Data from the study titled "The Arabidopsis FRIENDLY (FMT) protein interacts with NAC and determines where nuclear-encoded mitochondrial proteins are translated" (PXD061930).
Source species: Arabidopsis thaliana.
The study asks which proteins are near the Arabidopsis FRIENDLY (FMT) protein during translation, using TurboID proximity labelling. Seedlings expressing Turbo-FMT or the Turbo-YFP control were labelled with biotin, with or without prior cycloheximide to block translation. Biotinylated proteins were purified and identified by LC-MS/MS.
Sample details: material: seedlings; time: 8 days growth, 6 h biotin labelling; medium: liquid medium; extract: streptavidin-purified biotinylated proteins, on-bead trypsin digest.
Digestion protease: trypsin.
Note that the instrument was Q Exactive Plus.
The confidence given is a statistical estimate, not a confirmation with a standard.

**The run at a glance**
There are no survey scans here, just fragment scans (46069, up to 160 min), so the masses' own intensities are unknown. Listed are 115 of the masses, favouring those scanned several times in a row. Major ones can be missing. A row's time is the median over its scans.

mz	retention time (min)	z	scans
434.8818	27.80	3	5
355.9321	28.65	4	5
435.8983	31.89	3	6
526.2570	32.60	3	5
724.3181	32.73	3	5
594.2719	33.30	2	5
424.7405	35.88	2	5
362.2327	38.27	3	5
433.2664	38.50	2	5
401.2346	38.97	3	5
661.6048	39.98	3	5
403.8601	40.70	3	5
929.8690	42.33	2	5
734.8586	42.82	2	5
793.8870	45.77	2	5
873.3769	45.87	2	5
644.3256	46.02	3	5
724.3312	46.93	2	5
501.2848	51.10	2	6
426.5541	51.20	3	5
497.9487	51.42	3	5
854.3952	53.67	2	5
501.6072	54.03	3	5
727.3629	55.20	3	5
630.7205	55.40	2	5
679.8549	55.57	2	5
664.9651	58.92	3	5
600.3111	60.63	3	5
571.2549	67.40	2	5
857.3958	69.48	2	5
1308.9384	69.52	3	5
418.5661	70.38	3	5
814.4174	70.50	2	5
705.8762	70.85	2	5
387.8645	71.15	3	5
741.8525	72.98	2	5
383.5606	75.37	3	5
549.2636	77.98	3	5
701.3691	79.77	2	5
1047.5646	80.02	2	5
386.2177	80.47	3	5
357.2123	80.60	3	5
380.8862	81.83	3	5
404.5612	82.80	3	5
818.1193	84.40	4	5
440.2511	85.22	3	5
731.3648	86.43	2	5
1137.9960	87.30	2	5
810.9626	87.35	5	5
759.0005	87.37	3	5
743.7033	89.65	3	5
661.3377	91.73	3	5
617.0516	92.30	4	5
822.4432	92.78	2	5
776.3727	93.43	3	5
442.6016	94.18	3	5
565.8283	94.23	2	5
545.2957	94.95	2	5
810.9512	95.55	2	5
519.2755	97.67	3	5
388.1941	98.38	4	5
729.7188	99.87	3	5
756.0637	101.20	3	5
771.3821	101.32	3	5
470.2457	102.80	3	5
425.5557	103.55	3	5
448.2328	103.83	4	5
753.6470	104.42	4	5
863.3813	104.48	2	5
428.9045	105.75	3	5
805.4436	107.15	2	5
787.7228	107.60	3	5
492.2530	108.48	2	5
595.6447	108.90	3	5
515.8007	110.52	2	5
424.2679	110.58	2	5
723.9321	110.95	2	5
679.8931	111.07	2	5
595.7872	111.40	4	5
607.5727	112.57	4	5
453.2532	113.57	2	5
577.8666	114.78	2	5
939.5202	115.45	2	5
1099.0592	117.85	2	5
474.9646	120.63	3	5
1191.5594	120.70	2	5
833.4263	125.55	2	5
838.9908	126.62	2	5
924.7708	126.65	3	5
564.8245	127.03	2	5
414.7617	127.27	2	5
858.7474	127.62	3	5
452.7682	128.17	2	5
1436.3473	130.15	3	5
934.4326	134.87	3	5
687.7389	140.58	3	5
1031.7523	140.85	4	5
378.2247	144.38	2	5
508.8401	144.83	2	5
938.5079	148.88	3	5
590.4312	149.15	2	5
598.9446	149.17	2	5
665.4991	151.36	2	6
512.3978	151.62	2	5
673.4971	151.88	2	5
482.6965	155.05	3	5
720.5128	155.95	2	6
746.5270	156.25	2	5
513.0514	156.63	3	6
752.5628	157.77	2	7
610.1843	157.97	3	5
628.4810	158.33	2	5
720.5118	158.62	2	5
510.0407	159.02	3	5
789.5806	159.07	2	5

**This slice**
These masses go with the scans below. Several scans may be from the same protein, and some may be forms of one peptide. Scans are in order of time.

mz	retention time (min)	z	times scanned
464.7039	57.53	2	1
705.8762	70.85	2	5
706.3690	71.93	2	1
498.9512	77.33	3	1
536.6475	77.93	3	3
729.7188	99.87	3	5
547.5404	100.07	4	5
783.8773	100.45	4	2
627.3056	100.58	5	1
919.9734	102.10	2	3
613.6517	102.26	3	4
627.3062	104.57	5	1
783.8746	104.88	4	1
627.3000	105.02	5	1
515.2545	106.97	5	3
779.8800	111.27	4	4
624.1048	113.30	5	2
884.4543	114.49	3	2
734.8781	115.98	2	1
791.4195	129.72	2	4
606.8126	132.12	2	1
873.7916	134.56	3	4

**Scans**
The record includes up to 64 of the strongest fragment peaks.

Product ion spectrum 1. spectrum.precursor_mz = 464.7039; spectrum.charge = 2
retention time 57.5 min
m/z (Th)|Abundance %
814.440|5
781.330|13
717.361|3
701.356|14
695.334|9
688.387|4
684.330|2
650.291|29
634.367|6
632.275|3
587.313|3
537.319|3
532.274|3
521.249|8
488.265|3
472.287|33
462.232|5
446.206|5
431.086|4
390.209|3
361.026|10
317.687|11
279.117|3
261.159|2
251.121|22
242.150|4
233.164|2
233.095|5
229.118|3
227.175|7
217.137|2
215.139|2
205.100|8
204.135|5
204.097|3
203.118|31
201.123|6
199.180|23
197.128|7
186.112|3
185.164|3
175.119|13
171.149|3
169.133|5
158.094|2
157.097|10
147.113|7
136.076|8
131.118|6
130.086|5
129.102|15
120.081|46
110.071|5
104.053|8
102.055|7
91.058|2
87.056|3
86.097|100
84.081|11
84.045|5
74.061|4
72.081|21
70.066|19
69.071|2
Interpretation: FMEMNTR
Certainty: 0.85
Not ruled out: none
Source protein: Methylcrotonoyl-CoA carboxylase subunit alpha, mitochondrial (MCCA, Q42523) (or a close relative)
Fragment assignments: 120.081 immonium F; 650.291 y5; 251.121 a2; 175.119 y1; 781.330 y6; 521.249 y4; 104.053 immonium M; 102.055 immonium E; 84.045 immonium E-H2O; 74.061 immonium T; 279.117 b2; 632.275 y5-H2O; 87.056 immonium N; 390.209 y3; 158.094 y1-NH3

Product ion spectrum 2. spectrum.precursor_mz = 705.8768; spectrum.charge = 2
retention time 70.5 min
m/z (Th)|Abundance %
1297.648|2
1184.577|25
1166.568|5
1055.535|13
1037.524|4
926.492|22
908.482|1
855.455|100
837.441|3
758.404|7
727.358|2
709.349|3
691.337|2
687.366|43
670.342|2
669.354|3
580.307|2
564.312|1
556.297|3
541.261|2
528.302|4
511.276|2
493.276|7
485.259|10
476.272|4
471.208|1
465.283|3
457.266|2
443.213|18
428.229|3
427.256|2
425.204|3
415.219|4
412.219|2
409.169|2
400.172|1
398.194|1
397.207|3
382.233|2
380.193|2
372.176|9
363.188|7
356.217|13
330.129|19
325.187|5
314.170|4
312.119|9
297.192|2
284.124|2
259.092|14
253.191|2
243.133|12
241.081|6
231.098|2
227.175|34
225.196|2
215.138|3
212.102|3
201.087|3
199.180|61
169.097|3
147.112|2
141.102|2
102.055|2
Interpretation: IIEEAPAPNISEK
Certainty: 0.99
Not ruled out: none
Source protein: Methylcrotonoyl-CoA carboxylase subunit alpha, mitochondrial (MCCA, Q42523)
Fragment assignments: 855.455 y8; 199.180 a2; 687.366 y6; 227.175 b2; 1184.577 y11; 926.492 y9; 330.129 int. EEA; 443.213 int. IEEA; 259.092 int. EE; 356.217 b3; 1055.535 y10; 243.133 int. IE; 485.259 b4; 312.119 int. EEA-H2O; 372.176 int. IEE; 758.404 y7; 363.188 y3; 493.276 int. PAPNI; 241.081 int. EE-H2O; 325.187 int. PNI; 1166.568 y11-H2O; 528.302 a5; 476.272 y4; 1037.524 y10-H2O; 169.097 int. AP; 215.138 int. IE-CO; 669.354 y6-H2O; 201.087 int. EA; 556.297 b5; 428.229 y8^2+; 837.441 y8-H2O; 212.102 int. PN; 380.193 int. PAPN; 580.307 int. PAPNIS; 541.261 int. PNISE; 231.098 int. EE-CO; 147.112 y1; 457.266 a4; 412.219 int. PNIS; 102.055 immonium E; 670.342 y6-NH3; 141.102 int. AP-CO; 908.482 y9-H2O

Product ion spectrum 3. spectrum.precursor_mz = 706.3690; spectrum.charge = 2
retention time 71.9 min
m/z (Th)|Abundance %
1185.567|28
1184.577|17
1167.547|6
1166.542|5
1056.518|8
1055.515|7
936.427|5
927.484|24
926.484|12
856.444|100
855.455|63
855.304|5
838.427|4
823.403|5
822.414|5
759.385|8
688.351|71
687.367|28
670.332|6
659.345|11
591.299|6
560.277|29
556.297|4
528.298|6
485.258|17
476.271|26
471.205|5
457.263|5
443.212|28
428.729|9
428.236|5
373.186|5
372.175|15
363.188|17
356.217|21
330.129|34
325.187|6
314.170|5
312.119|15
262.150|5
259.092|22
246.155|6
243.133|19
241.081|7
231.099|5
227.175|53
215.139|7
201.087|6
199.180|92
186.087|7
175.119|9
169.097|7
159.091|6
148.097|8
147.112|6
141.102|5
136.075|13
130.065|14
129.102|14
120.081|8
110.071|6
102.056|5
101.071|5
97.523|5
Against scan 2, this peptide measures about 0.98 Da heavier. Recurring here: that scan's b2, b3, b4, b5, y1, y3 and y4. Shifted by that mass, divided by the ion's charge: that scan's y6 to 688.351, y7 to 759.385, y8 to 856.444, y8^2+ to 428.729, y9 to 927.484.
Interpretation: IIEEAPAPN[Deamidated]ISEK
Certainty: 0.99
Not ruled out: none
Source protein: Methylcrotonoyl-CoA carboxylase subunit alpha, mitochondrial (MCCA, Q42523)
Fragment assignments: 856.444 y8; 199.180 a2; 688.351 y6; 227.175 b2; 330.129 int. EEA; 1185.567 y11; 443.212 int. IEEA; 476.271 y4; 927.484 y9; 259.092 int. EE; 356.217 b3; 243.133 int. IE; 363.188 y3; 485.258 b4; 312.119 int. EEA-H2O; 372.175 int. IEE; 129.102 y1-H2O; 428.729 y8^2+; 759.385 y7; 1056.518 y10; 215.139 int. IE-CO; 169.097 int. AP; 241.081 int. EE-H2O; 1167.547 y11-H2O; 670.332 y6-H2O; 147.112 y1; 591.299 y5; 201.087 int. EA; 457.263 a4; 231.099 int. EE-CO; 141.102 int. AP-CO; 102.056 immonium E; 838.427 y8-H2O; 556.297 b5

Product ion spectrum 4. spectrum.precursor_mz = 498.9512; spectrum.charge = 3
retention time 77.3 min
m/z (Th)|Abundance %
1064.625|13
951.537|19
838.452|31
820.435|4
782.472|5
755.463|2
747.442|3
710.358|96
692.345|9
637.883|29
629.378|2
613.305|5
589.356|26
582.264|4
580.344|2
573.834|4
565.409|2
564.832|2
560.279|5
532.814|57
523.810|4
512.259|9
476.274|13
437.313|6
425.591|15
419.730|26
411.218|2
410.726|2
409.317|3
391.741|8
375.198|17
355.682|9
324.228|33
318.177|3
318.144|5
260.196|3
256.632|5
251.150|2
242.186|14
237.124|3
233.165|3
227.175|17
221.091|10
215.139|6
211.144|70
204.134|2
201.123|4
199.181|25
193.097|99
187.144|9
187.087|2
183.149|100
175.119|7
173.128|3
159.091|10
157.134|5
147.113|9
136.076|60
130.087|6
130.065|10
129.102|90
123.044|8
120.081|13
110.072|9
Interpretation: GYPIIIKPTHGGGGK
Certainty: 0.99
Not ruled out: none
Source protein: Methylcrotonoyl-CoA carboxylase subunit alpha, mitochondrial (MCCA, Q42523)
Fragment assignments: 183.149 int. PI-CO; 193.097 a2; 710.358 y8; 129.102 y1-H2O; 211.144 int. PI; 136.076 immonium Y; 532.814 y11^2+; 324.228 int. PII; 838.452 y9; 637.883 y13^2+; 589.356 y12^2+; 419.730 y9^2+; 199.181 int. II-CO; 951.537 y10; 375.198 y5; 227.175 int. II; 425.591 y13^3+; 242.186 int. IK; 476.274 y10^2+; 1064.625 y11; 221.091 b2; 147.113 y1; 110.072 immonium H; 692.345 y8-H2O; 355.682 y8^2+; 512.259 y6; 130.087 y1-NH3; 437.313 int. PIII; 318.144 b3; 613.305 y7; 256.632 y6^2+; 523.810 y11-H2O^2+; 820.435 y9-H2O; 318.177 y4; 410.726 y9-H2O^2+; 411.218 y9-NH3^2+; 204.134 y2; 565.409 int. PIIIK

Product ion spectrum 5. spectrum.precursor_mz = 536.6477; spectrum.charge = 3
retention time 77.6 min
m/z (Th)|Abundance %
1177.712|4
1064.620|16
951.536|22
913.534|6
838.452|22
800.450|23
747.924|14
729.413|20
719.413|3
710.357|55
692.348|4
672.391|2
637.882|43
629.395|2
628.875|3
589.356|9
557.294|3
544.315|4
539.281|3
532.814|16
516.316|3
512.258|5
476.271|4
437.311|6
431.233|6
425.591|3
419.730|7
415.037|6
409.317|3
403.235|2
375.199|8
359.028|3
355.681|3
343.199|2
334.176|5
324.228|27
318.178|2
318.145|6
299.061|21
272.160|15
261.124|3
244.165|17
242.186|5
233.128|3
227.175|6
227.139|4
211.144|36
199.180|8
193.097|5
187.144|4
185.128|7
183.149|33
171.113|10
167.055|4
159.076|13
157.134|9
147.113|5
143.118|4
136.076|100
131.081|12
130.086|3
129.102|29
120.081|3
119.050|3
Compared with scan 4, this peptide measures about 113.09 Da heavier. The peaks in common include scan 4's y9^2+, y10, y10^2+, y11, y11^2+, y12^2+, y13^2+ and y13^3+. Moved by the same mass: scan 4's b2 to 334.176 (b3 here), b3 to 431.233 (b4 here).
Interpretation: IGYPIIIKPTHGGGGK
Certainty: 0.99
Not ruled out: none
Source protein: Methylcrotonoyl-CoA carboxylase subunit alpha, mitochondrial (MCCA, Q42523)
Fragment assignments: 136.076 immonium Y; 710.357 y8; 637.882 y13^2+; 211.144 int. PI; 183.149 int. PI-CO; 129.102 y1-H2O; 324.228 int. PII; 951.536 y10; 838.452 y9; 1064.620 y11; 532.814 y11^2+; 747.924 y15^2+; 131.081 y3^2+; 171.113 b2; 589.356 y12^2+; 199.180 int. II-CO; 375.199 y5; 419.730 y9^2+; 437.311 int. PIII; 431.233 b4; 227.175 int. II; 318.145 int. GYP; 512.258 y6; 147.113 y1; 334.176 b3; 242.186 int. IK; 692.348 y8-H2O; 544.315 b5; 476.271 y10^2+; 1177.712 y12; 143.118 a2; 261.124 int. YP; 719.413 y14^2+; 425.591 y13^3+; 516.316 a5; 628.875 y13-H2O^2+; 233.128 int. YP-CO; 355.681 y8^2+; 130.086 y1-NH3; 403.235 a4; 318.178 y4

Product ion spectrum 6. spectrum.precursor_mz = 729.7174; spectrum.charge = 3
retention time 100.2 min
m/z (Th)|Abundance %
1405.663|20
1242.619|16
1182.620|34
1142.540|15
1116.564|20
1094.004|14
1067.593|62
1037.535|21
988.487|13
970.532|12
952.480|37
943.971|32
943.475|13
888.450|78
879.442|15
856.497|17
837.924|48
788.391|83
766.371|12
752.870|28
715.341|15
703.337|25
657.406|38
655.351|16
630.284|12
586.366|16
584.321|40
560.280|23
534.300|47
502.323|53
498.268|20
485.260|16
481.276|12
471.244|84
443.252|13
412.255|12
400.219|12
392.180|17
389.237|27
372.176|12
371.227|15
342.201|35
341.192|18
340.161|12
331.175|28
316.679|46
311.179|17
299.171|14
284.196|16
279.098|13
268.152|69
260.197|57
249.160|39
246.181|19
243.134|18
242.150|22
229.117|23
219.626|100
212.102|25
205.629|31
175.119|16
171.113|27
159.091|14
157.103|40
Interpretation: LGIQTVAVYSDADRDSLHVK
Certainty: 0.99
Not ruled out: none
Source protein: Methylcrotonoyl-CoA carboxylase subunit alpha, mitochondrial (MCCA, Q42523)
Fragment assignments: 788.391 y14^2+; 888.450 y16^2+; 837.924 y15^2+; 952.480 y17^2+; 943.971 y17-NH3^2+; 752.870 y13^2+; 171.113 b2; 703.337 y12^2+; 1037.535 y19^2+; 1405.663 y12; 246.181 y2; 284.196 b3; 485.260 y8^2+; 879.442 y16-H2O^2+; 371.227 int. TVAV; 299.171 int. GIQ; 943.475 y17-H2O^2+; 412.255 b4; 400.219 int. GIQT

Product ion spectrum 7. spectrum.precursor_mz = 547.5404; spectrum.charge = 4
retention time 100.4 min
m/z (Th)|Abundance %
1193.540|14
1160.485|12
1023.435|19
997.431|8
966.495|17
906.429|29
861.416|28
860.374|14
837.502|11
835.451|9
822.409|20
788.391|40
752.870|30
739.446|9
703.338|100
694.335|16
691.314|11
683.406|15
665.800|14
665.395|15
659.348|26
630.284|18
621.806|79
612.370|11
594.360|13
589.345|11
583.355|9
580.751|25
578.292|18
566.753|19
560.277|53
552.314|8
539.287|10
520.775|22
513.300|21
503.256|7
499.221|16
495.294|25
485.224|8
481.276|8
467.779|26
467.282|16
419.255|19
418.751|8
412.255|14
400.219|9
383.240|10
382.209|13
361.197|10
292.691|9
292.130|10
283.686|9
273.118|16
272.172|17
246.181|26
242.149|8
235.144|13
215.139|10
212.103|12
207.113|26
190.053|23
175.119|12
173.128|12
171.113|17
The same neutral mass as scan 6, in a different charge state and at about the same time. The peaks in common include scan 6's b2, b4, y2, y12^2+, y13^2+ and y14^2+.
Interpretation: LGIQTVAVYSDADRDSLHVK
Certainty: 0.99
Not ruled out: none
Source protein: Methylcrotonoyl-CoA carboxylase subunit alpha, mitochondrial (MCCA, Q42523)
Fragment assignments: 703.338 y12^2+; 621.806 y11^2+; 788.391 y14^2+; 752.870 y13^2+; 246.181 y2; 495.294 b5-H2O; 520.775 y9^2+; 513.300 b5; 578.292 y10^2+; 171.113 b2; 694.335 y12-H2O^2+; 665.395 b7-H2O; 683.406 b7; 412.255 b4; 594.360 b6-H2O; 612.370 b6; 383.240 y3; 400.219 int. GIQT; 583.355 y5; 242.149 int. IQ

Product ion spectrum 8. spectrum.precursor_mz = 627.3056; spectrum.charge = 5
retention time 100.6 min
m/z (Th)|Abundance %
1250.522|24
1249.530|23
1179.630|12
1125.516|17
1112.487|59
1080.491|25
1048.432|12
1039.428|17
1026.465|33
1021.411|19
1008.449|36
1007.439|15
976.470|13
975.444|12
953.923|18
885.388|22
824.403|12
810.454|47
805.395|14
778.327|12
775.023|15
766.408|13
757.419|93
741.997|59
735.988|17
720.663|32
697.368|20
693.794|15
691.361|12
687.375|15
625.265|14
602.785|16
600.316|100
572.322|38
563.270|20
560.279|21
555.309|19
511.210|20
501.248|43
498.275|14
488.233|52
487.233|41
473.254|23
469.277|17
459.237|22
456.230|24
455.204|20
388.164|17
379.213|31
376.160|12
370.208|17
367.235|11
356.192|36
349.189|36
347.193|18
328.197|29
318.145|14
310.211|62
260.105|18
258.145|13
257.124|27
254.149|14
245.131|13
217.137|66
Interpretation: IMGAAGVPLVPGYHGHEQDIDHM[Oxidation]KSEAEK
Certainty: 0.90
Not ruled out: none
Source protein: Methylcrotonoyl-CoA carboxylase subunit alpha, mitochondrial (MCCA, Q42523)
Fragment assignments: 600.316 b7; 217.137 a2; 310.211 int. VPL; 741.997 y19^3+; 1112.487 y19^2+; 488.233 y8^2+; 810.454 b9; 501.248 b6; 572.322 a7; 1026.465 y17-H2O^2+; 257.124 int. GAAG; 1080.491 y19-CH4SO^2+; 456.230 y8-CH4SO^2+; 473.254 a6; 885.388 y15^2+; 563.270 y5; 455.204 int. PGYH; 697.368 b8; 347.193 y3; 953.923 y16^2+; 260.105 int. MGA; 775.023 y20^3+; 254.149 int. GVP; 318.145 int. PGY; 245.131 b2; 258.145 y2-H2O; 975.444 y8; 691.361 y6; 367.235 int. GVPL

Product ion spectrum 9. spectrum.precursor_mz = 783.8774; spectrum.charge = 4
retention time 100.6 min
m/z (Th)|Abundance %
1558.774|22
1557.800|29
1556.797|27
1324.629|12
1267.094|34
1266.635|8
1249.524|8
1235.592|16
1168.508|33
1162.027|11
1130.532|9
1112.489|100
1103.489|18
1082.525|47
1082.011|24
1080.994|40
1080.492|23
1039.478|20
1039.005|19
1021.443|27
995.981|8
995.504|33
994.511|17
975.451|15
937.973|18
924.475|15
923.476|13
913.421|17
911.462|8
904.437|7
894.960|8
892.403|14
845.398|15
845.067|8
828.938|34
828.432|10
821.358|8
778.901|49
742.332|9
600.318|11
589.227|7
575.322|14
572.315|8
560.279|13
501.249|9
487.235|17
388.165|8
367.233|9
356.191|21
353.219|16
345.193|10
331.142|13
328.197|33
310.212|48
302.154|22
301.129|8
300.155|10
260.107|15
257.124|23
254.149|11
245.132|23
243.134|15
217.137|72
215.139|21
Same neutral mass as scan 8, at another charge and at about the same time. Shared peaks include that scan's b2, b6, b7, y8 and y19^2+.
Interpretation: IMGAAGVPLVPGYHGHEQDIDHM[Oxidation]KSEAEK
Certainty: 0.90
Not ruled out: none
Source protein: Methylcrotonoyl-CoA carboxylase subunit alpha, mitochondrial (MCCA, Q42523)
Fragment assignments: 1112.489 y19^2+; 217.137 a2; 310.212 int. VPL; 1080.994 y19-CH4SO^2+ isotope; 1267.094 y22^2+; 1557.800 b16; 245.132 b2; 257.124 int. GAAG; 1080.492 y19-CH4SO^2+; 302.154 b3; 1103.489 y19-H2O^2+; 975.451 y8; 260.107 int. MGA; 845.398 y22^3+ isotope; 331.142 int. MGAA; 1162.027 y20^2+; 254.149 int. GVP; 600.318 b7; 367.233 int. GVPL; 501.249 b6; 911.462 y8-CH4SO; 845.067 y22^3+

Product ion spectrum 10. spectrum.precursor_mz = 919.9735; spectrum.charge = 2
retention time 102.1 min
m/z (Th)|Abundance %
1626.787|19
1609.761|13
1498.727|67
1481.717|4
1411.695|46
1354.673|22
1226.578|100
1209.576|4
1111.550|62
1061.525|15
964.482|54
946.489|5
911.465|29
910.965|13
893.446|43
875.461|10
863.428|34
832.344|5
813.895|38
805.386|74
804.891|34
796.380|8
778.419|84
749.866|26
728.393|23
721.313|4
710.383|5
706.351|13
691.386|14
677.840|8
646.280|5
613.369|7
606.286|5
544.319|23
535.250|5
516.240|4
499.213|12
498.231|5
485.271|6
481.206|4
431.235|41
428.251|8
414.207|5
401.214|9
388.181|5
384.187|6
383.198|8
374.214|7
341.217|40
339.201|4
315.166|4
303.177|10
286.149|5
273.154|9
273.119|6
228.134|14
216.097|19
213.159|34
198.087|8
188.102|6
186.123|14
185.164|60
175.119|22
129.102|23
Interpretation: IVQSGKDFADSFLGAQR
Certainty: 0.99
Not ruled out: none
Source protein: Methylcrotonoyl-CoA carboxylase subunit alpha, mitochondrial (MCCA, Q42523)
Fragment assignments: 1226.578 y11; 778.419 y7; 805.386 y15-NH3^2+; 1498.727 y14; 1111.550 y10; 185.164 a2; 964.482 y9; 1411.695 y13; 893.446 y8; 431.235 y4; 341.217 b3; 813.895 y15^2+; 863.428 y16^2+; 213.159 b2; 804.891 y15-H2O^2+; 911.465 precursor-NH3^2+; 749.866 y14^2+; 544.319 y5; 728.393 b7; 175.119 y1; 1354.673 y12; 1626.787 y15; 216.097 int. QS; 1061.525 b10; 691.386 y6; 228.134 int. VQ; 186.123 int. GK; 1609.761 y15-NH3; 910.965 precursor-H2O^2+; 706.351 y13^2+; 875.461 b8; 303.177 y2; 273.154 int. SGK; 401.214 int. QSGK; 198.087 int. QS-H2O; 677.840 y12^2+; 428.251 b4; 374.214 y3; 613.369 b6; 485.271 b5; 273.119 int. QSG; 188.102 int. QS-CO; 710.383 b7-H2O; 388.181 int. SGKD; 946.489 b9; 414.207 y4-NH3; 286.149 y2-NH3; 315.166 int. VQS

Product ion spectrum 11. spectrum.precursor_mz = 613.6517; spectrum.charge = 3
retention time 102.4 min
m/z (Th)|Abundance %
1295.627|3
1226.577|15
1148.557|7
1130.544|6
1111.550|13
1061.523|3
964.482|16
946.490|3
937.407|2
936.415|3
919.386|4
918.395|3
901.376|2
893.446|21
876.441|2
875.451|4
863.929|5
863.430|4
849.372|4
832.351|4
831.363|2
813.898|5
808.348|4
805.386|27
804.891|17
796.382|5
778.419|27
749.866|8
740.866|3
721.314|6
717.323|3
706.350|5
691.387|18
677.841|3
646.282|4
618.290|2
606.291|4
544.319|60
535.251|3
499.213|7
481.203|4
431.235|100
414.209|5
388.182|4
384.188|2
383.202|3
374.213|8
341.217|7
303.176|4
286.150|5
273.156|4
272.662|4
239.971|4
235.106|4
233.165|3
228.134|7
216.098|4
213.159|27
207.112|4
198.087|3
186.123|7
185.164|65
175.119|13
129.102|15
Same neutral mass as scan 10, in a different charge state and at about the same time. Recurring here: scan 10's y9, y10, y11, y12^2+, y13^2+, y14^2+, y15^2+ and y16^2+.
Interpretation: IVQSGKDFADSFLGAQR
Certainty: 0.99
Not ruled out: none
Source protein: Methylcrotonoyl-CoA carboxylase subunit alpha, mitochondrial (MCCA, Q42523)
Fragment assignments: 431.235 y4; 185.164 a2; 544.319 y5; 778.419 y7; 213.159 b2; 805.386 y15-NH3^2+; 893.446 y8; 691.387 y6; 804.891 y15-H2O^2+; 964.482 y9; 1226.577 y11; 175.119 y1; 1111.550 y10; 374.213 y3; 749.866 y14^2+; 186.123 int. GK; 228.134 int. VQ; 1148.557 b11; 341.217 b3; 1130.544 b11-H2O; 706.350 y13^2+; 863.929 y16^2+ isotope; 813.898 y15^2+; 414.209 y4-NH3; 286.150 y2-NH3; 207.112 int. SF-CO; 388.182 int. SGKD; 863.430 y16^2+; 303.176 y2; 272.662 y5^2+; 235.106 int. SF; 273.156 int. SGK; 216.098 int. QS; 740.866 y14-H2O^2+; 1295.627 b12; 946.490 b9; 1061.523 b10; 198.087 int. QS-H2O; 677.841 y12^2+

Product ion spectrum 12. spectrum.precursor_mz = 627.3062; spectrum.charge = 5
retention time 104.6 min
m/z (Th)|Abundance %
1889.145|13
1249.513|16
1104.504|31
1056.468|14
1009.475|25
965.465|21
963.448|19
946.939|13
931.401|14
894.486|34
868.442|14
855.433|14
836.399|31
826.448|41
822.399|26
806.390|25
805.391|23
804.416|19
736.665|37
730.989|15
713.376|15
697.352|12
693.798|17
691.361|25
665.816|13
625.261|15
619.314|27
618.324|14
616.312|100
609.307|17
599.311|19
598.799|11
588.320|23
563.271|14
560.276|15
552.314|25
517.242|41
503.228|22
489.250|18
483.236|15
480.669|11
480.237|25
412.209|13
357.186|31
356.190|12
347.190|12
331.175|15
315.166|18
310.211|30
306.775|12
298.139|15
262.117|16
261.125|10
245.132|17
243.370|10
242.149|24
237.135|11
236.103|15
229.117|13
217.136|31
Same precursor as scan 8, but 4 min later. A modification may sit on another residue here, which would move the fragments between the two sites. Recurring here: that scan's y3, y5 and y6.
Interpretation: IM[Oxidation]GAAGVPLVPGYHGHEQDIDHMKSEAEK
Certainty: 0.90
Not ruled out: none
Source protein: Methylcrotonoyl-CoA carboxylase subunit alpha, mitochondrial (MCCA, Q42523)
Fragment assignments: 616.312 b7; 826.448 b9; 517.242 b6; 736.665 y19^3+; 1104.504 y19^2+; 310.211 int. VPL; 822.399 y7; 691.361 y6; 552.314 b7-CH4SO; 480.237 y8^2+; 588.320 a7; 805.391 y7-NH3; 489.250 a6; 713.376 b8; 563.271 y5; 1056.468 y9-H2O; 347.190 y3; 261.125 b2

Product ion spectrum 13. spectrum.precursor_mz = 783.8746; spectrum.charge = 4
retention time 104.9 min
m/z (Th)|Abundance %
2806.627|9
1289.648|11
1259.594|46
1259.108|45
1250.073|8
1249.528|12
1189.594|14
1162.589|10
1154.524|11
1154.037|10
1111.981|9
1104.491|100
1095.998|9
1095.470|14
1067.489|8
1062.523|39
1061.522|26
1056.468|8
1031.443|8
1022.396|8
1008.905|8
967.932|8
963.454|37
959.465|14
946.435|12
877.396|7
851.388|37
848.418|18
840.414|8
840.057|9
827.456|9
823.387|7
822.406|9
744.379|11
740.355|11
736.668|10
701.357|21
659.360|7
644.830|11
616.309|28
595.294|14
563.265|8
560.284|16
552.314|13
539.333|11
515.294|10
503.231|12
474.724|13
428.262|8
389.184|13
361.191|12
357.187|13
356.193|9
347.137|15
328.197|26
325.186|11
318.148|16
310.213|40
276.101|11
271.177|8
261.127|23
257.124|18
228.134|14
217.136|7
The same neutral mass as scan 12, in a different charge state and at about the same time. Recurring here: scan 12's b2, b7, y5, y7, y19^2+ and y19^3+.
Interpretation: IM[Oxidation]GAAGVPLVPGYHGHEQDIDHMKSEAEK
Certainty: 0.90
Not ruled out: none
Source protein: Methylcrotonoyl-CoA carboxylase subunit alpha, mitochondrial (MCCA, Q42523)
Fragment assignments: 1104.491 y19^2+; 1259.108 y22^2+; 310.213 int. VPL; 616.309 b7; 261.127 b2; 257.124 int. GAAG; 318.148 b3; 347.137 int. M[Oxidation]GAA; 1095.470 y19-H2O^2+; 228.134 int. AGV; 959.465 y8; 552.314 b7-CH4SO; 389.184 b4; 361.191 a4; 276.101 int. M[Oxidation]GA; 325.186 b4-CH4SO; 1154.037 y20^2+; 736.668 y19^3+; 822.406 y7; 1095.998 y19-NH3^2+; 1056.468 y9-H2O; 563.265 y5; 1250.073 y22-H2O^2+; 877.396 y15^2+

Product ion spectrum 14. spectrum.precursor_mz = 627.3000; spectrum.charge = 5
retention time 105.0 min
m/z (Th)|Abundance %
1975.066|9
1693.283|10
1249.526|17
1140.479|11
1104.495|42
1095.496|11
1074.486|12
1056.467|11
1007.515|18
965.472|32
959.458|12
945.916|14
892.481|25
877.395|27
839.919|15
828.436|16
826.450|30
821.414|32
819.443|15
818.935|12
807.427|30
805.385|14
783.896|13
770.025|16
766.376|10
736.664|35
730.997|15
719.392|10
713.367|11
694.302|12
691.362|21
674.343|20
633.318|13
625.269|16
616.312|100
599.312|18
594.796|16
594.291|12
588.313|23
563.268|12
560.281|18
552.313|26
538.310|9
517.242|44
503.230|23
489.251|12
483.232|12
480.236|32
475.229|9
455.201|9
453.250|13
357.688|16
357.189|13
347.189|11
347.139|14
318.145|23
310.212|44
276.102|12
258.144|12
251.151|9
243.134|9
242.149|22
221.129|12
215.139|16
Same neutral mass as scan 13, at another charge and at about the same time. Recurring here: that scan's b3, b7, y5, y8, y15^2+, y19^2+ and y19^3+.
Interpretation: IM[Oxidation]GAAGVPLVPGYHGHEQDIDHMKSEAEK
Certainty: 0.90
Not ruled out: none
Source protein: Methylcrotonoyl-CoA carboxylase subunit alpha, mitochondrial (MCCA, Q42523)
Fragment assignments: 616.312 b7; 310.212 int. VPL; 517.242 b6; 1104.495 y19^2+; 736.664 y19^3+; 480.236 y8^2+; 826.450 b9; 877.395 y15^2+; 552.313 b7-CH4SO; 318.145 b3; 691.362 y6; 674.343 y6-NH3; 594.796 y10^2+ isotope; 945.916 y16^2+; 805.385 y7-NH3; 347.139 int. M[Oxidation]GAA; 276.102 int. M[Oxidation]GA; 489.251 a6; 959.458 y8; 563.268 y5; 594.291 y10^2+; 258.144 y2-H2O; 1074.486 y9; 347.189 y3; 1095.496 y19-H2O^2+; 713.367 b8; 1056.467 y9-H2O; 455.201 int. PGYH

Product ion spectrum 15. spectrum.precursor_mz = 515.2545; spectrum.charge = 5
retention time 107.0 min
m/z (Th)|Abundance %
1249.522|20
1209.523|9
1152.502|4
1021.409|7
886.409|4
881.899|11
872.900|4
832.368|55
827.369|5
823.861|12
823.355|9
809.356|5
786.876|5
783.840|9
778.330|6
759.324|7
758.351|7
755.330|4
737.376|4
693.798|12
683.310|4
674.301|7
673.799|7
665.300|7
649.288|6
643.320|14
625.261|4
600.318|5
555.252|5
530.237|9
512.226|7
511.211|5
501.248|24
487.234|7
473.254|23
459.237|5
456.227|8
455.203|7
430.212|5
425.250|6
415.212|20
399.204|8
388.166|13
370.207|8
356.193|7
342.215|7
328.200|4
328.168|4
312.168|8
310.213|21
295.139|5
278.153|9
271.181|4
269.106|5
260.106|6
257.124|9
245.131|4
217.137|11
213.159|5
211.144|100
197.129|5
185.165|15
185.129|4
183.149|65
Relative to scan 9, the neutral mass is about 560.24 Da lighter. Recurring here: scan 9's b2, b6 and b7. Shifted by that mass, divided by the ion's charge: that scan's y8 to 415.212 (y3 here), y19^2+ to 832.368 (y14^2+ here), y20^2+ to 881.899 (y15^2+ here).
Interpretation: IMGAAGVPLVPGYHGHEQDIDHMK
Certainty: 0.99
Not ruled out: none
Source protein: Methylcrotonoyl-CoA carboxylase subunit alpha, mitochondrial (MCCA, Q42523)
Fragment assignments: 832.368 y14^2+; 501.248 b6; 473.254 a6; 310.213 int. VPL; 415.212 y3; 643.320 y5; 823.861 y14-NH3^2+; 217.137 a2; 881.899 y15^2+; 278.153 y2; 1209.523 y10; 530.237 y4; 823.355 y14-H2O^2+; 257.124 int. GAAG; 783.840 y13^2+; 758.351 y6; 674.301 y11^2+ isotope; 455.203 int. PGYH; 512.226 y4-H2O; 673.799 y11^2+; 260.106 int. MGA; 649.288 int. PGYHGH; 555.252 y14^3+; 600.318 b7; 886.409 y7; 245.131 b2; 755.330 y12^2+; 872.900 y15-H2O^2+; 1152.502 y9

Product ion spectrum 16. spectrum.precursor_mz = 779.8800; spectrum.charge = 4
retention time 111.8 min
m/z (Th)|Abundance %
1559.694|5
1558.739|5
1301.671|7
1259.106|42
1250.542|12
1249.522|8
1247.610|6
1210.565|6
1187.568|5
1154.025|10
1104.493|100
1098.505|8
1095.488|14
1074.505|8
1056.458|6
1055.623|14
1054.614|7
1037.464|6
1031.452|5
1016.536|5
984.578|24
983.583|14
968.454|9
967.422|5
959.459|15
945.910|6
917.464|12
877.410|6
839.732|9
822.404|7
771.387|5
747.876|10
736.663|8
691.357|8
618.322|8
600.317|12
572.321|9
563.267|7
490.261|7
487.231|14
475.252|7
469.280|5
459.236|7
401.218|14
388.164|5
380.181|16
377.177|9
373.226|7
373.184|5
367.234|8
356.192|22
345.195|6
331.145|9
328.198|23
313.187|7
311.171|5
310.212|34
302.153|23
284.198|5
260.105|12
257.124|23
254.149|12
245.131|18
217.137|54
Compared with scan 14, this peptide measures about 15.97 Da lighter. The peaks in common include that scan's y5, y6, y8, y16^2+, y19^2+ and y19^3+.
Interpretation: IMGAAGVPLVPGYHGHEQDIDHMKSEAEK
Certainty: 0.99
Not ruled out: none
Source protein: Methylcrotonoyl-CoA carboxylase subunit alpha, mitochondrial (MCCA, Q42523)
Fragment assignments: 1104.493 y19^2+; 217.137 a2; 1259.106 y22^2+; 310.212 int. VPL; 257.124 int. GAAG; 302.153 b3; 245.131 b2; 959.459 y8; 1095.488 y19-H2O^2+; 600.317 b7; 254.149 int. GVP; 260.105 int. MGA; 1154.025 y20^2+; 331.145 int. MGAA; 839.732 y22^3+; 572.321 a7; 367.234 int. GVPL; 736.663 y19^3+; 691.357 y6; 822.404 y7; 563.267 y5; 1210.565 y21^2+; 345.195 a4; 945.910 y16^2+; 1559.694 y13; 373.184 b4; 1187.568 y10; 1558.739 precursor^2+

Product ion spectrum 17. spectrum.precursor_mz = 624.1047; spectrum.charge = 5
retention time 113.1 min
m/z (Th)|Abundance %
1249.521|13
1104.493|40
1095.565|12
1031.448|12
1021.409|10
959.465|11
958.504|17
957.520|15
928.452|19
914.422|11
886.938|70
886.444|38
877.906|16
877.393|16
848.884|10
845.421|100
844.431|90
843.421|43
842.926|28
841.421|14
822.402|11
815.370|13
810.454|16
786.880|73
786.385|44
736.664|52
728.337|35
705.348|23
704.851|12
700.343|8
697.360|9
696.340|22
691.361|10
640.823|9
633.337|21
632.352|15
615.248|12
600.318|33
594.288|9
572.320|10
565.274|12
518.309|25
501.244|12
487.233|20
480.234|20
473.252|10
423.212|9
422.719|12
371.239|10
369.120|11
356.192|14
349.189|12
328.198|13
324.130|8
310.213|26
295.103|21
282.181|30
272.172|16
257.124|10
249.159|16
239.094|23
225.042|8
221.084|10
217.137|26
The same neutral mass as scan 16, at another charge. Recurring here: that scan's b7, y6, y7, y8, y19^2+ and y19^3+.
Interpretation: IMGAAGVPLVPGYHGHEQDIDHMKSEAEK
Certainty: 0.90
Not ruled out: none
Source protein: Methylcrotonoyl-CoA carboxylase subunit alpha, mitochondrial (MCCA, Q42523)
Fragment assignments: 736.664 y19^3+; 1104.493 y19^2+; 600.318 b7; 217.137 a2; 480.234 y8^2+; 877.393 y15^2+; 810.454 b9; 501.244 b6; 822.402 y7; 959.465 y8; 572.320 a7; 691.361 y6; 848.884 y14^2+; 473.252 a6; 594.288 y10^2+

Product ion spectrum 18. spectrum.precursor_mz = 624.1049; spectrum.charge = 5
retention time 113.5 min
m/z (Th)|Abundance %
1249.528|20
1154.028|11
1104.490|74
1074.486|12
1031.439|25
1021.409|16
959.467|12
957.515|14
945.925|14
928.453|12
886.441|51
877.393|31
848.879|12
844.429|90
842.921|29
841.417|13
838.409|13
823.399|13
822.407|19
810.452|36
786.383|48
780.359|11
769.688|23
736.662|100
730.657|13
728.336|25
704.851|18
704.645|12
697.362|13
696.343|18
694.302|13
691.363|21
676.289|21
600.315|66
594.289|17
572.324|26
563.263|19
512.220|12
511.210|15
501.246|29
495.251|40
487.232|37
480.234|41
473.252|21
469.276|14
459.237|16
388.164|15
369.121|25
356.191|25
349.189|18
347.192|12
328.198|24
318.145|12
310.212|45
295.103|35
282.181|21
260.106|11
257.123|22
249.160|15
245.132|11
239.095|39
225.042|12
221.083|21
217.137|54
The same precursor as scan 17 and at about the same time. Recurring here: scan 17's y7, y8, y8^2+, y10^2+, y14^2+, y15^2+, y19^2+ and y19^3+.
Interpretation: IMGAAGVPLVPGYHGHEQDIDHMKSEAEK
Certainty: 0.99
Not ruled out: none
Source protein: Methylcrotonoyl-CoA carboxylase subunit alpha, mitochondrial (MCCA, Q42523)
Fragment assignments: 736.662 y19^3+; 1104.490 y19^2+; 600.315 b7; 217.137 a2; 310.212 int. VPL; 480.234 y8^2+; 810.452 b9; 877.393 y15^2+; 501.246 b6; 572.324 a7; 769.688 y20^3+; 257.123 int. GAAG; 473.252 a6; 691.363 y6; 822.407 y7; 563.263 y5; 594.289 y10^2+; 945.925 y16^2+; 697.362 b8; 347.192 y3; 848.879 y14^2+; 318.145 int. PGY; 1074.486 y9; 959.467 y8; 1154.028 y20^2+; 780.359 y13^2+; 260.106 int. MGA; 245.132 b2

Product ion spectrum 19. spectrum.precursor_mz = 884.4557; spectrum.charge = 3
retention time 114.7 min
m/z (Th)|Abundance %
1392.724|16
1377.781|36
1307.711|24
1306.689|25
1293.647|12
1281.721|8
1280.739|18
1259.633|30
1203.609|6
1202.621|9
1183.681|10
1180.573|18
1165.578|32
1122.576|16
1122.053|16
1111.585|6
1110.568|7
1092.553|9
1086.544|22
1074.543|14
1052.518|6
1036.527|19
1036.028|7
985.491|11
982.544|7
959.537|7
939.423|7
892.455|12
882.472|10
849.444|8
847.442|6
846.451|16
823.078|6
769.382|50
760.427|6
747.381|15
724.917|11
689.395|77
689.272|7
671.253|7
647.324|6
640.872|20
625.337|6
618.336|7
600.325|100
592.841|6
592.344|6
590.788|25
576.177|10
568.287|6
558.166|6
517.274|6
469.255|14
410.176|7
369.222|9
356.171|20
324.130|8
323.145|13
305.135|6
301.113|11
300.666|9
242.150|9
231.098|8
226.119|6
Interpretation: LQVEHPVTEM[Oxidation]IVGQDLVEW[Oxidation]QIR
Certainty: 0.70
Not ruled out: none
Source protein: Methylcrotonoyl-CoA carboxylase subunit alpha, mitochondrial (MCCA, Q42523), if the peptide is right
Fragment assignments: 600.325 y4-H2O; 1259.633 y10; 590.788 b10^2+; 1180.573 b10; 846.451 y6; 1392.724 b12; 747.381 y5; 1074.543 y8; 1293.647 b11; 301.113 int. GQD; 242.150 b2; 1202.621 y9; 618.336 y4; 959.537 y7; 647.324 b11^2+; 517.274 b9^2+

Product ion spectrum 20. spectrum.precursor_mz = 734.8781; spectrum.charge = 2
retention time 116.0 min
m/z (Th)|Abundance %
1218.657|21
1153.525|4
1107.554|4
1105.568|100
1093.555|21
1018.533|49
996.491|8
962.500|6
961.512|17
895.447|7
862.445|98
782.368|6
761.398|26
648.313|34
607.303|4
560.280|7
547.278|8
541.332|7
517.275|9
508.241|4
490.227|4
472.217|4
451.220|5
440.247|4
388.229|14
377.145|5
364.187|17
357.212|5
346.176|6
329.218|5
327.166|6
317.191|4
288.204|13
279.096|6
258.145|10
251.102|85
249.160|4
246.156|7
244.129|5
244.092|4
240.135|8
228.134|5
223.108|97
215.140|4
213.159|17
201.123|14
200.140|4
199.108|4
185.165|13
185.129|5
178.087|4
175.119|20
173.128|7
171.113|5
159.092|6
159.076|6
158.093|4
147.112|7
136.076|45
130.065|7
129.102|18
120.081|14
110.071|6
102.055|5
Interpretation: SYLSGVTIMEAAAR
Certainty: 0.99
Not ruled out: none
Source protein: Methylcrotonoyl-CoA carboxylase subunit alpha, mitochondrial (MCCA, Q42523)
Fragment assignments: 1105.568 y11; 862.445 y8; 223.108 a2; 251.102 b2; 1018.533 y10; 136.076 immonium Y; 648.313 y6; 761.398 y7; 1218.657 y12; 175.119 y1; 961.512 y9; 364.187 b3; 201.123 int. LS; 388.229 y4; 258.145 int. LSG; 517.275 y5; 240.135 int. LSG-H2O; 246.156 y2; 173.128 int. LS-CO; 346.176 b3-H2O; 451.220 b4; 102.055 immonium E; 357.212 int. LSGV; 244.129 int. SGV; 490.227 b5-H2O; 508.241 b5; 607.303 b6; 158.093 y1-NH3; 317.191 y3; 215.140 int. TI

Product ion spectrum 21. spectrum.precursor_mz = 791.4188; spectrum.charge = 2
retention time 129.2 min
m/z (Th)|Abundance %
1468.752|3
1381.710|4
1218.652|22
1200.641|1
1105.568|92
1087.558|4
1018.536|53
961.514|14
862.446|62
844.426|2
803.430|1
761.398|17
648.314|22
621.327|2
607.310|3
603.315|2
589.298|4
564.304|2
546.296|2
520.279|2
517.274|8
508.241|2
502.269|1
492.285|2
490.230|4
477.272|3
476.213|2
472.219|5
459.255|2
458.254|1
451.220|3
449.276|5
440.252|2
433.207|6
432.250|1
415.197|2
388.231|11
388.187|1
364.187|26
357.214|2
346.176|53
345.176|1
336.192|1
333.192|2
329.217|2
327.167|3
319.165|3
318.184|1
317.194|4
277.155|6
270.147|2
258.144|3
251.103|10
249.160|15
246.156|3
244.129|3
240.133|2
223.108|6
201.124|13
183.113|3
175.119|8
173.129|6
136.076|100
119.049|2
Against scan 20, this peptide measures about 113.08 Da heavier. The peaks in common include that scan's y5, y6, y7, y8, y9, y10, y11 and y12. Moved by the same mass: scan 20's b2 to 364.187 (b3 here), b3 to 477.272 (b4 here), b4 to 564.304 (b5 here), b5 to 621.327 (b6 here).
Interpretation: LSYLSGVTIMEAAAR
Certainty: 0.99
Not ruled out: none
Source protein: Methylcrotonoyl-CoA carboxylase subunit alpha, mitochondrial (MCCA, Q42523)
Fragment assignments: 136.076 immonium Y; 1105.568 y11; 862.446 y8; 346.176 b3-H2O; 1018.536 y10; 364.187 b3; 1218.652 y12; 648.314 y6; 761.398 y7; 249.160 int. YL-CO; 961.514 y9; 201.124 b2; 388.231 y4; 251.103 int. SY; 517.274 y5; 175.119 y1; 277.155 int. YL; 223.108 int. SY-CO; 173.129 a2; 449.276 a4; 317.194 y3; 1381.710 y13; 1087.558 y11-H2O; 246.156 y2; 477.272 b4; 451.220 int. SYLS; 183.113 b2-H2O; 258.144 int. LSG; 1468.752 y14; 244.129 int. SGV; 603.315 b6-H2O; 621.327 b6; 564.304 b5; 240.133 int. LSG-H2O; 357.214 int. LSGV; 546.296 b5-H2O; 336.192 a3; 345.176 int. SGVT; 1200.641 y12-H2O; 803.430 b8-H2O

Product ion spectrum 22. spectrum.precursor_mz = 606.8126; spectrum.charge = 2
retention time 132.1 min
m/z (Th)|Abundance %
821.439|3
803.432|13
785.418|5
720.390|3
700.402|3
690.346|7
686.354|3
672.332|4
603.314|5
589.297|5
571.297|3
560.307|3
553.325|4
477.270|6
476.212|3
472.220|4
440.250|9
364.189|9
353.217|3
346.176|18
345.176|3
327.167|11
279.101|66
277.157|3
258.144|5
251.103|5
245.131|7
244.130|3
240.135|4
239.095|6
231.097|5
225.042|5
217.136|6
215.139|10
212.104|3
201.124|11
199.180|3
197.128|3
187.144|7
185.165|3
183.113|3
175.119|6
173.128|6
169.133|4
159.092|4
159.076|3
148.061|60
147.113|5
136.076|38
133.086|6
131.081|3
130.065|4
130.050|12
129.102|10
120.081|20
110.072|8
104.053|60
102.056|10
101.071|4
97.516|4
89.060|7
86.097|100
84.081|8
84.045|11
Relative to scan 21, this peptide measures about 369.21 Da lighter. Recurring here: that scan's b2, b3 and b4. Shifted by that mass: scan 21's y5 to 148.061 (y1 here), y6 to 279.101 (y2 here).
Interpretation: LSYLSGVTIME
Certainty: 0.99
Not ruled out: none
Source protein: Methylcrotonoyl-CoA carboxylase subunit alpha, mitochondrial (MCCA, Q42523)
Fragment assignments: 86.097 immonium L/I; 279.101 y2; 148.061 y1; 104.053 immonium M; 136.076 immonium Y; 346.176 b3-H2O; 803.432 b8-H2O; 130.050 y1-H2O; 201.124 b2; 84.045 immonium E-H2O; 102.056 immonium E; 215.139 int. TI; 364.189 b3; 245.131 int. IM; 187.144 int. TI-CO; 173.128 a2; 477.270 b4; 217.136 int. IM-CO; 603.314 b6-H2O; 258.144 int. LSG; 251.103 int. SY; 240.135 int. LSG-H2O; 197.128 int. TI-H2O; 720.390 b7; 821.439 b8; 244.130 int. SGV; 345.176 int. SGVT; 183.113 b2-H2O; 277.157 int. YL

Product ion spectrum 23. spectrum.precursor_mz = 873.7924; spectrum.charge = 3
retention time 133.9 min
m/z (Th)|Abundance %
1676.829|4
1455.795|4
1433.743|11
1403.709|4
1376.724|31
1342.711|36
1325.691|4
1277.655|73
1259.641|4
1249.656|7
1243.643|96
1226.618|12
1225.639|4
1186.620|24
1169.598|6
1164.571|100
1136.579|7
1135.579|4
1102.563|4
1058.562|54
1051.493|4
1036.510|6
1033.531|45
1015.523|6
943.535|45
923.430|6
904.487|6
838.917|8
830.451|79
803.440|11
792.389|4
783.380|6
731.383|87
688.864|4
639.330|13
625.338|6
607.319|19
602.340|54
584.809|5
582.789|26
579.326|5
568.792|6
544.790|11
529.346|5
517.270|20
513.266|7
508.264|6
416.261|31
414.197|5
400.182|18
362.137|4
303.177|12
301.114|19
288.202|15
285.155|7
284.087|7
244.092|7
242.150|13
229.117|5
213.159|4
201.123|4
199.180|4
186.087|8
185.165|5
Interpretation: LQVEHPVTEMIVGQDLVEWQIR
Certainty: 0.99
Not ruled out: none
Source protein: Methylcrotonoyl-CoA carboxylase subunit alpha, mitochondrial (MCCA, Q42523)
Fragment assignments: 1164.571 b10; 1243.643 y10; 731.383 y5; 830.451 y6; 1277.655 b11; 602.340 y4; 1058.562 y8; 1033.531 b9; 943.535 y7; 1342.711 y11; 416.261 y3; 1376.724 b12; 582.789 b10^2+; 1186.620 y9; 517.270 b9^2+; 607.319 b5; 301.114 int. GQD; 400.182 int. VGQD; 288.202 y2; 639.330 b11^2+; 242.150 b2; 1226.618 y10-NH3; 803.440 b7; 1433.743 b13; 838.917 b15^2+; 186.087 int. GQ; 1249.656 a11; 1136.579 a10; 244.092 int. QD; 285.155 int. VGQ; 904.487 b8; 508.264 b9-H2O^2+; 1015.523 b9-H2O; 1169.598 y9-NH3; 584.809 y9-H2O^2+; 229.117 int. VE; 414.197 int. GQDL; 579.326 a5; 185.165 int. IV-CO; 213.159 int. IV; 688.864 b12^2+; 1325.691 y11-NH3; 1259.641 b11-H2O; 201.123 int. VT; 1455.795 y12; 1225.639 y10-H2O; 1102.563 b19^2+; 362.137 int. TEM; 1676.829 b15

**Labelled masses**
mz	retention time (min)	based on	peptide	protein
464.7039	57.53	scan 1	FMEMNTR	MCCA (or a close relative)
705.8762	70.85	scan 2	IIEEAPAPNISEK	MCCA
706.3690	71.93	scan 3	IIEEAPAPN[Deamidated]ISEK	MCCA
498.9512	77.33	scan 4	GYPIIIKPTHGGGGK	MCCA
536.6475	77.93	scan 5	IGYPIIIKPTHGGGGK	MCCA
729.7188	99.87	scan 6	LGIQTVAVYSDADRDSLHVK	MCCA
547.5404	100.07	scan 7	LGIQTVAVYSDADRDSLHVK	MCCA
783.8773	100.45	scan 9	IMGAAGVPLVPGYHGHEQDIDHM[Oxidation]KSEAEK	MCCA
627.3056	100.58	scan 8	IMGAAGVPLVPGYHGHEQDIDHM[Oxidation]KSEAEK	MCCA
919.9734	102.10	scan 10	IVQSGKDFADSFLGAQR	MCCA
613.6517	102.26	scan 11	IVQSGKDFADSFLGAQR	MCCA
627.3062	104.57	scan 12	IM[Oxidation]GAAGVPLVPGYHGHEQDIDHMKSEAEK	MCCA
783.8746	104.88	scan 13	IM[Oxidation]GAAGVPLVPGYHGHEQDIDHMKSEAEK	MCCA
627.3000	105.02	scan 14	IM[Oxidation]GAAGVPLVPGYHGHEQDIDHMKSEAEK	MCCA
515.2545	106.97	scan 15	IMGAAGVPLVPGYHGHEQDIDHMK	MCCA
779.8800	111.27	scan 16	IMGAAGVPLVPGYHGHEQDIDHMKSEAEK	MCCA
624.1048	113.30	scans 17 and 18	IMGAAGVPLVPGYHGHEQDIDHMKSEAEK	MCCA
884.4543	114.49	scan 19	LQVEHPVTEM[Oxidation]IVGQDLVEW[Oxidation]QIR (uncertain)	MCCA, if the peptide is right
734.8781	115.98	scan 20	SYLSGVTIMEAAAR	MCCA
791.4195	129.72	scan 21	LSYLSGVTIMEAAAR	MCCA
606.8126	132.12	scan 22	LSYLSGVTIME	MCCA
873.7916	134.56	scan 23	LQVEHPVTEMIVGQDLVEWQIR	MCCA

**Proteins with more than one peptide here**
- Scans 1, 2, 3, 4, 5, 6, 7, 8, 9, 10, 11, 12, 13, 14, 15, 16, 17, 18, 20, 21, 22 and 23: 12 peptides of Methylcrotonoyl-CoA carboxylase subunit alpha, mitochondrial (MCCA, Q42523). These scans cover residues 60-79, 94-108, 158-202, 206-222, 274-286 and 323-351 of its 734 residues. 1 of the peptides could also come from a close relative. Scan 19 may belong here too.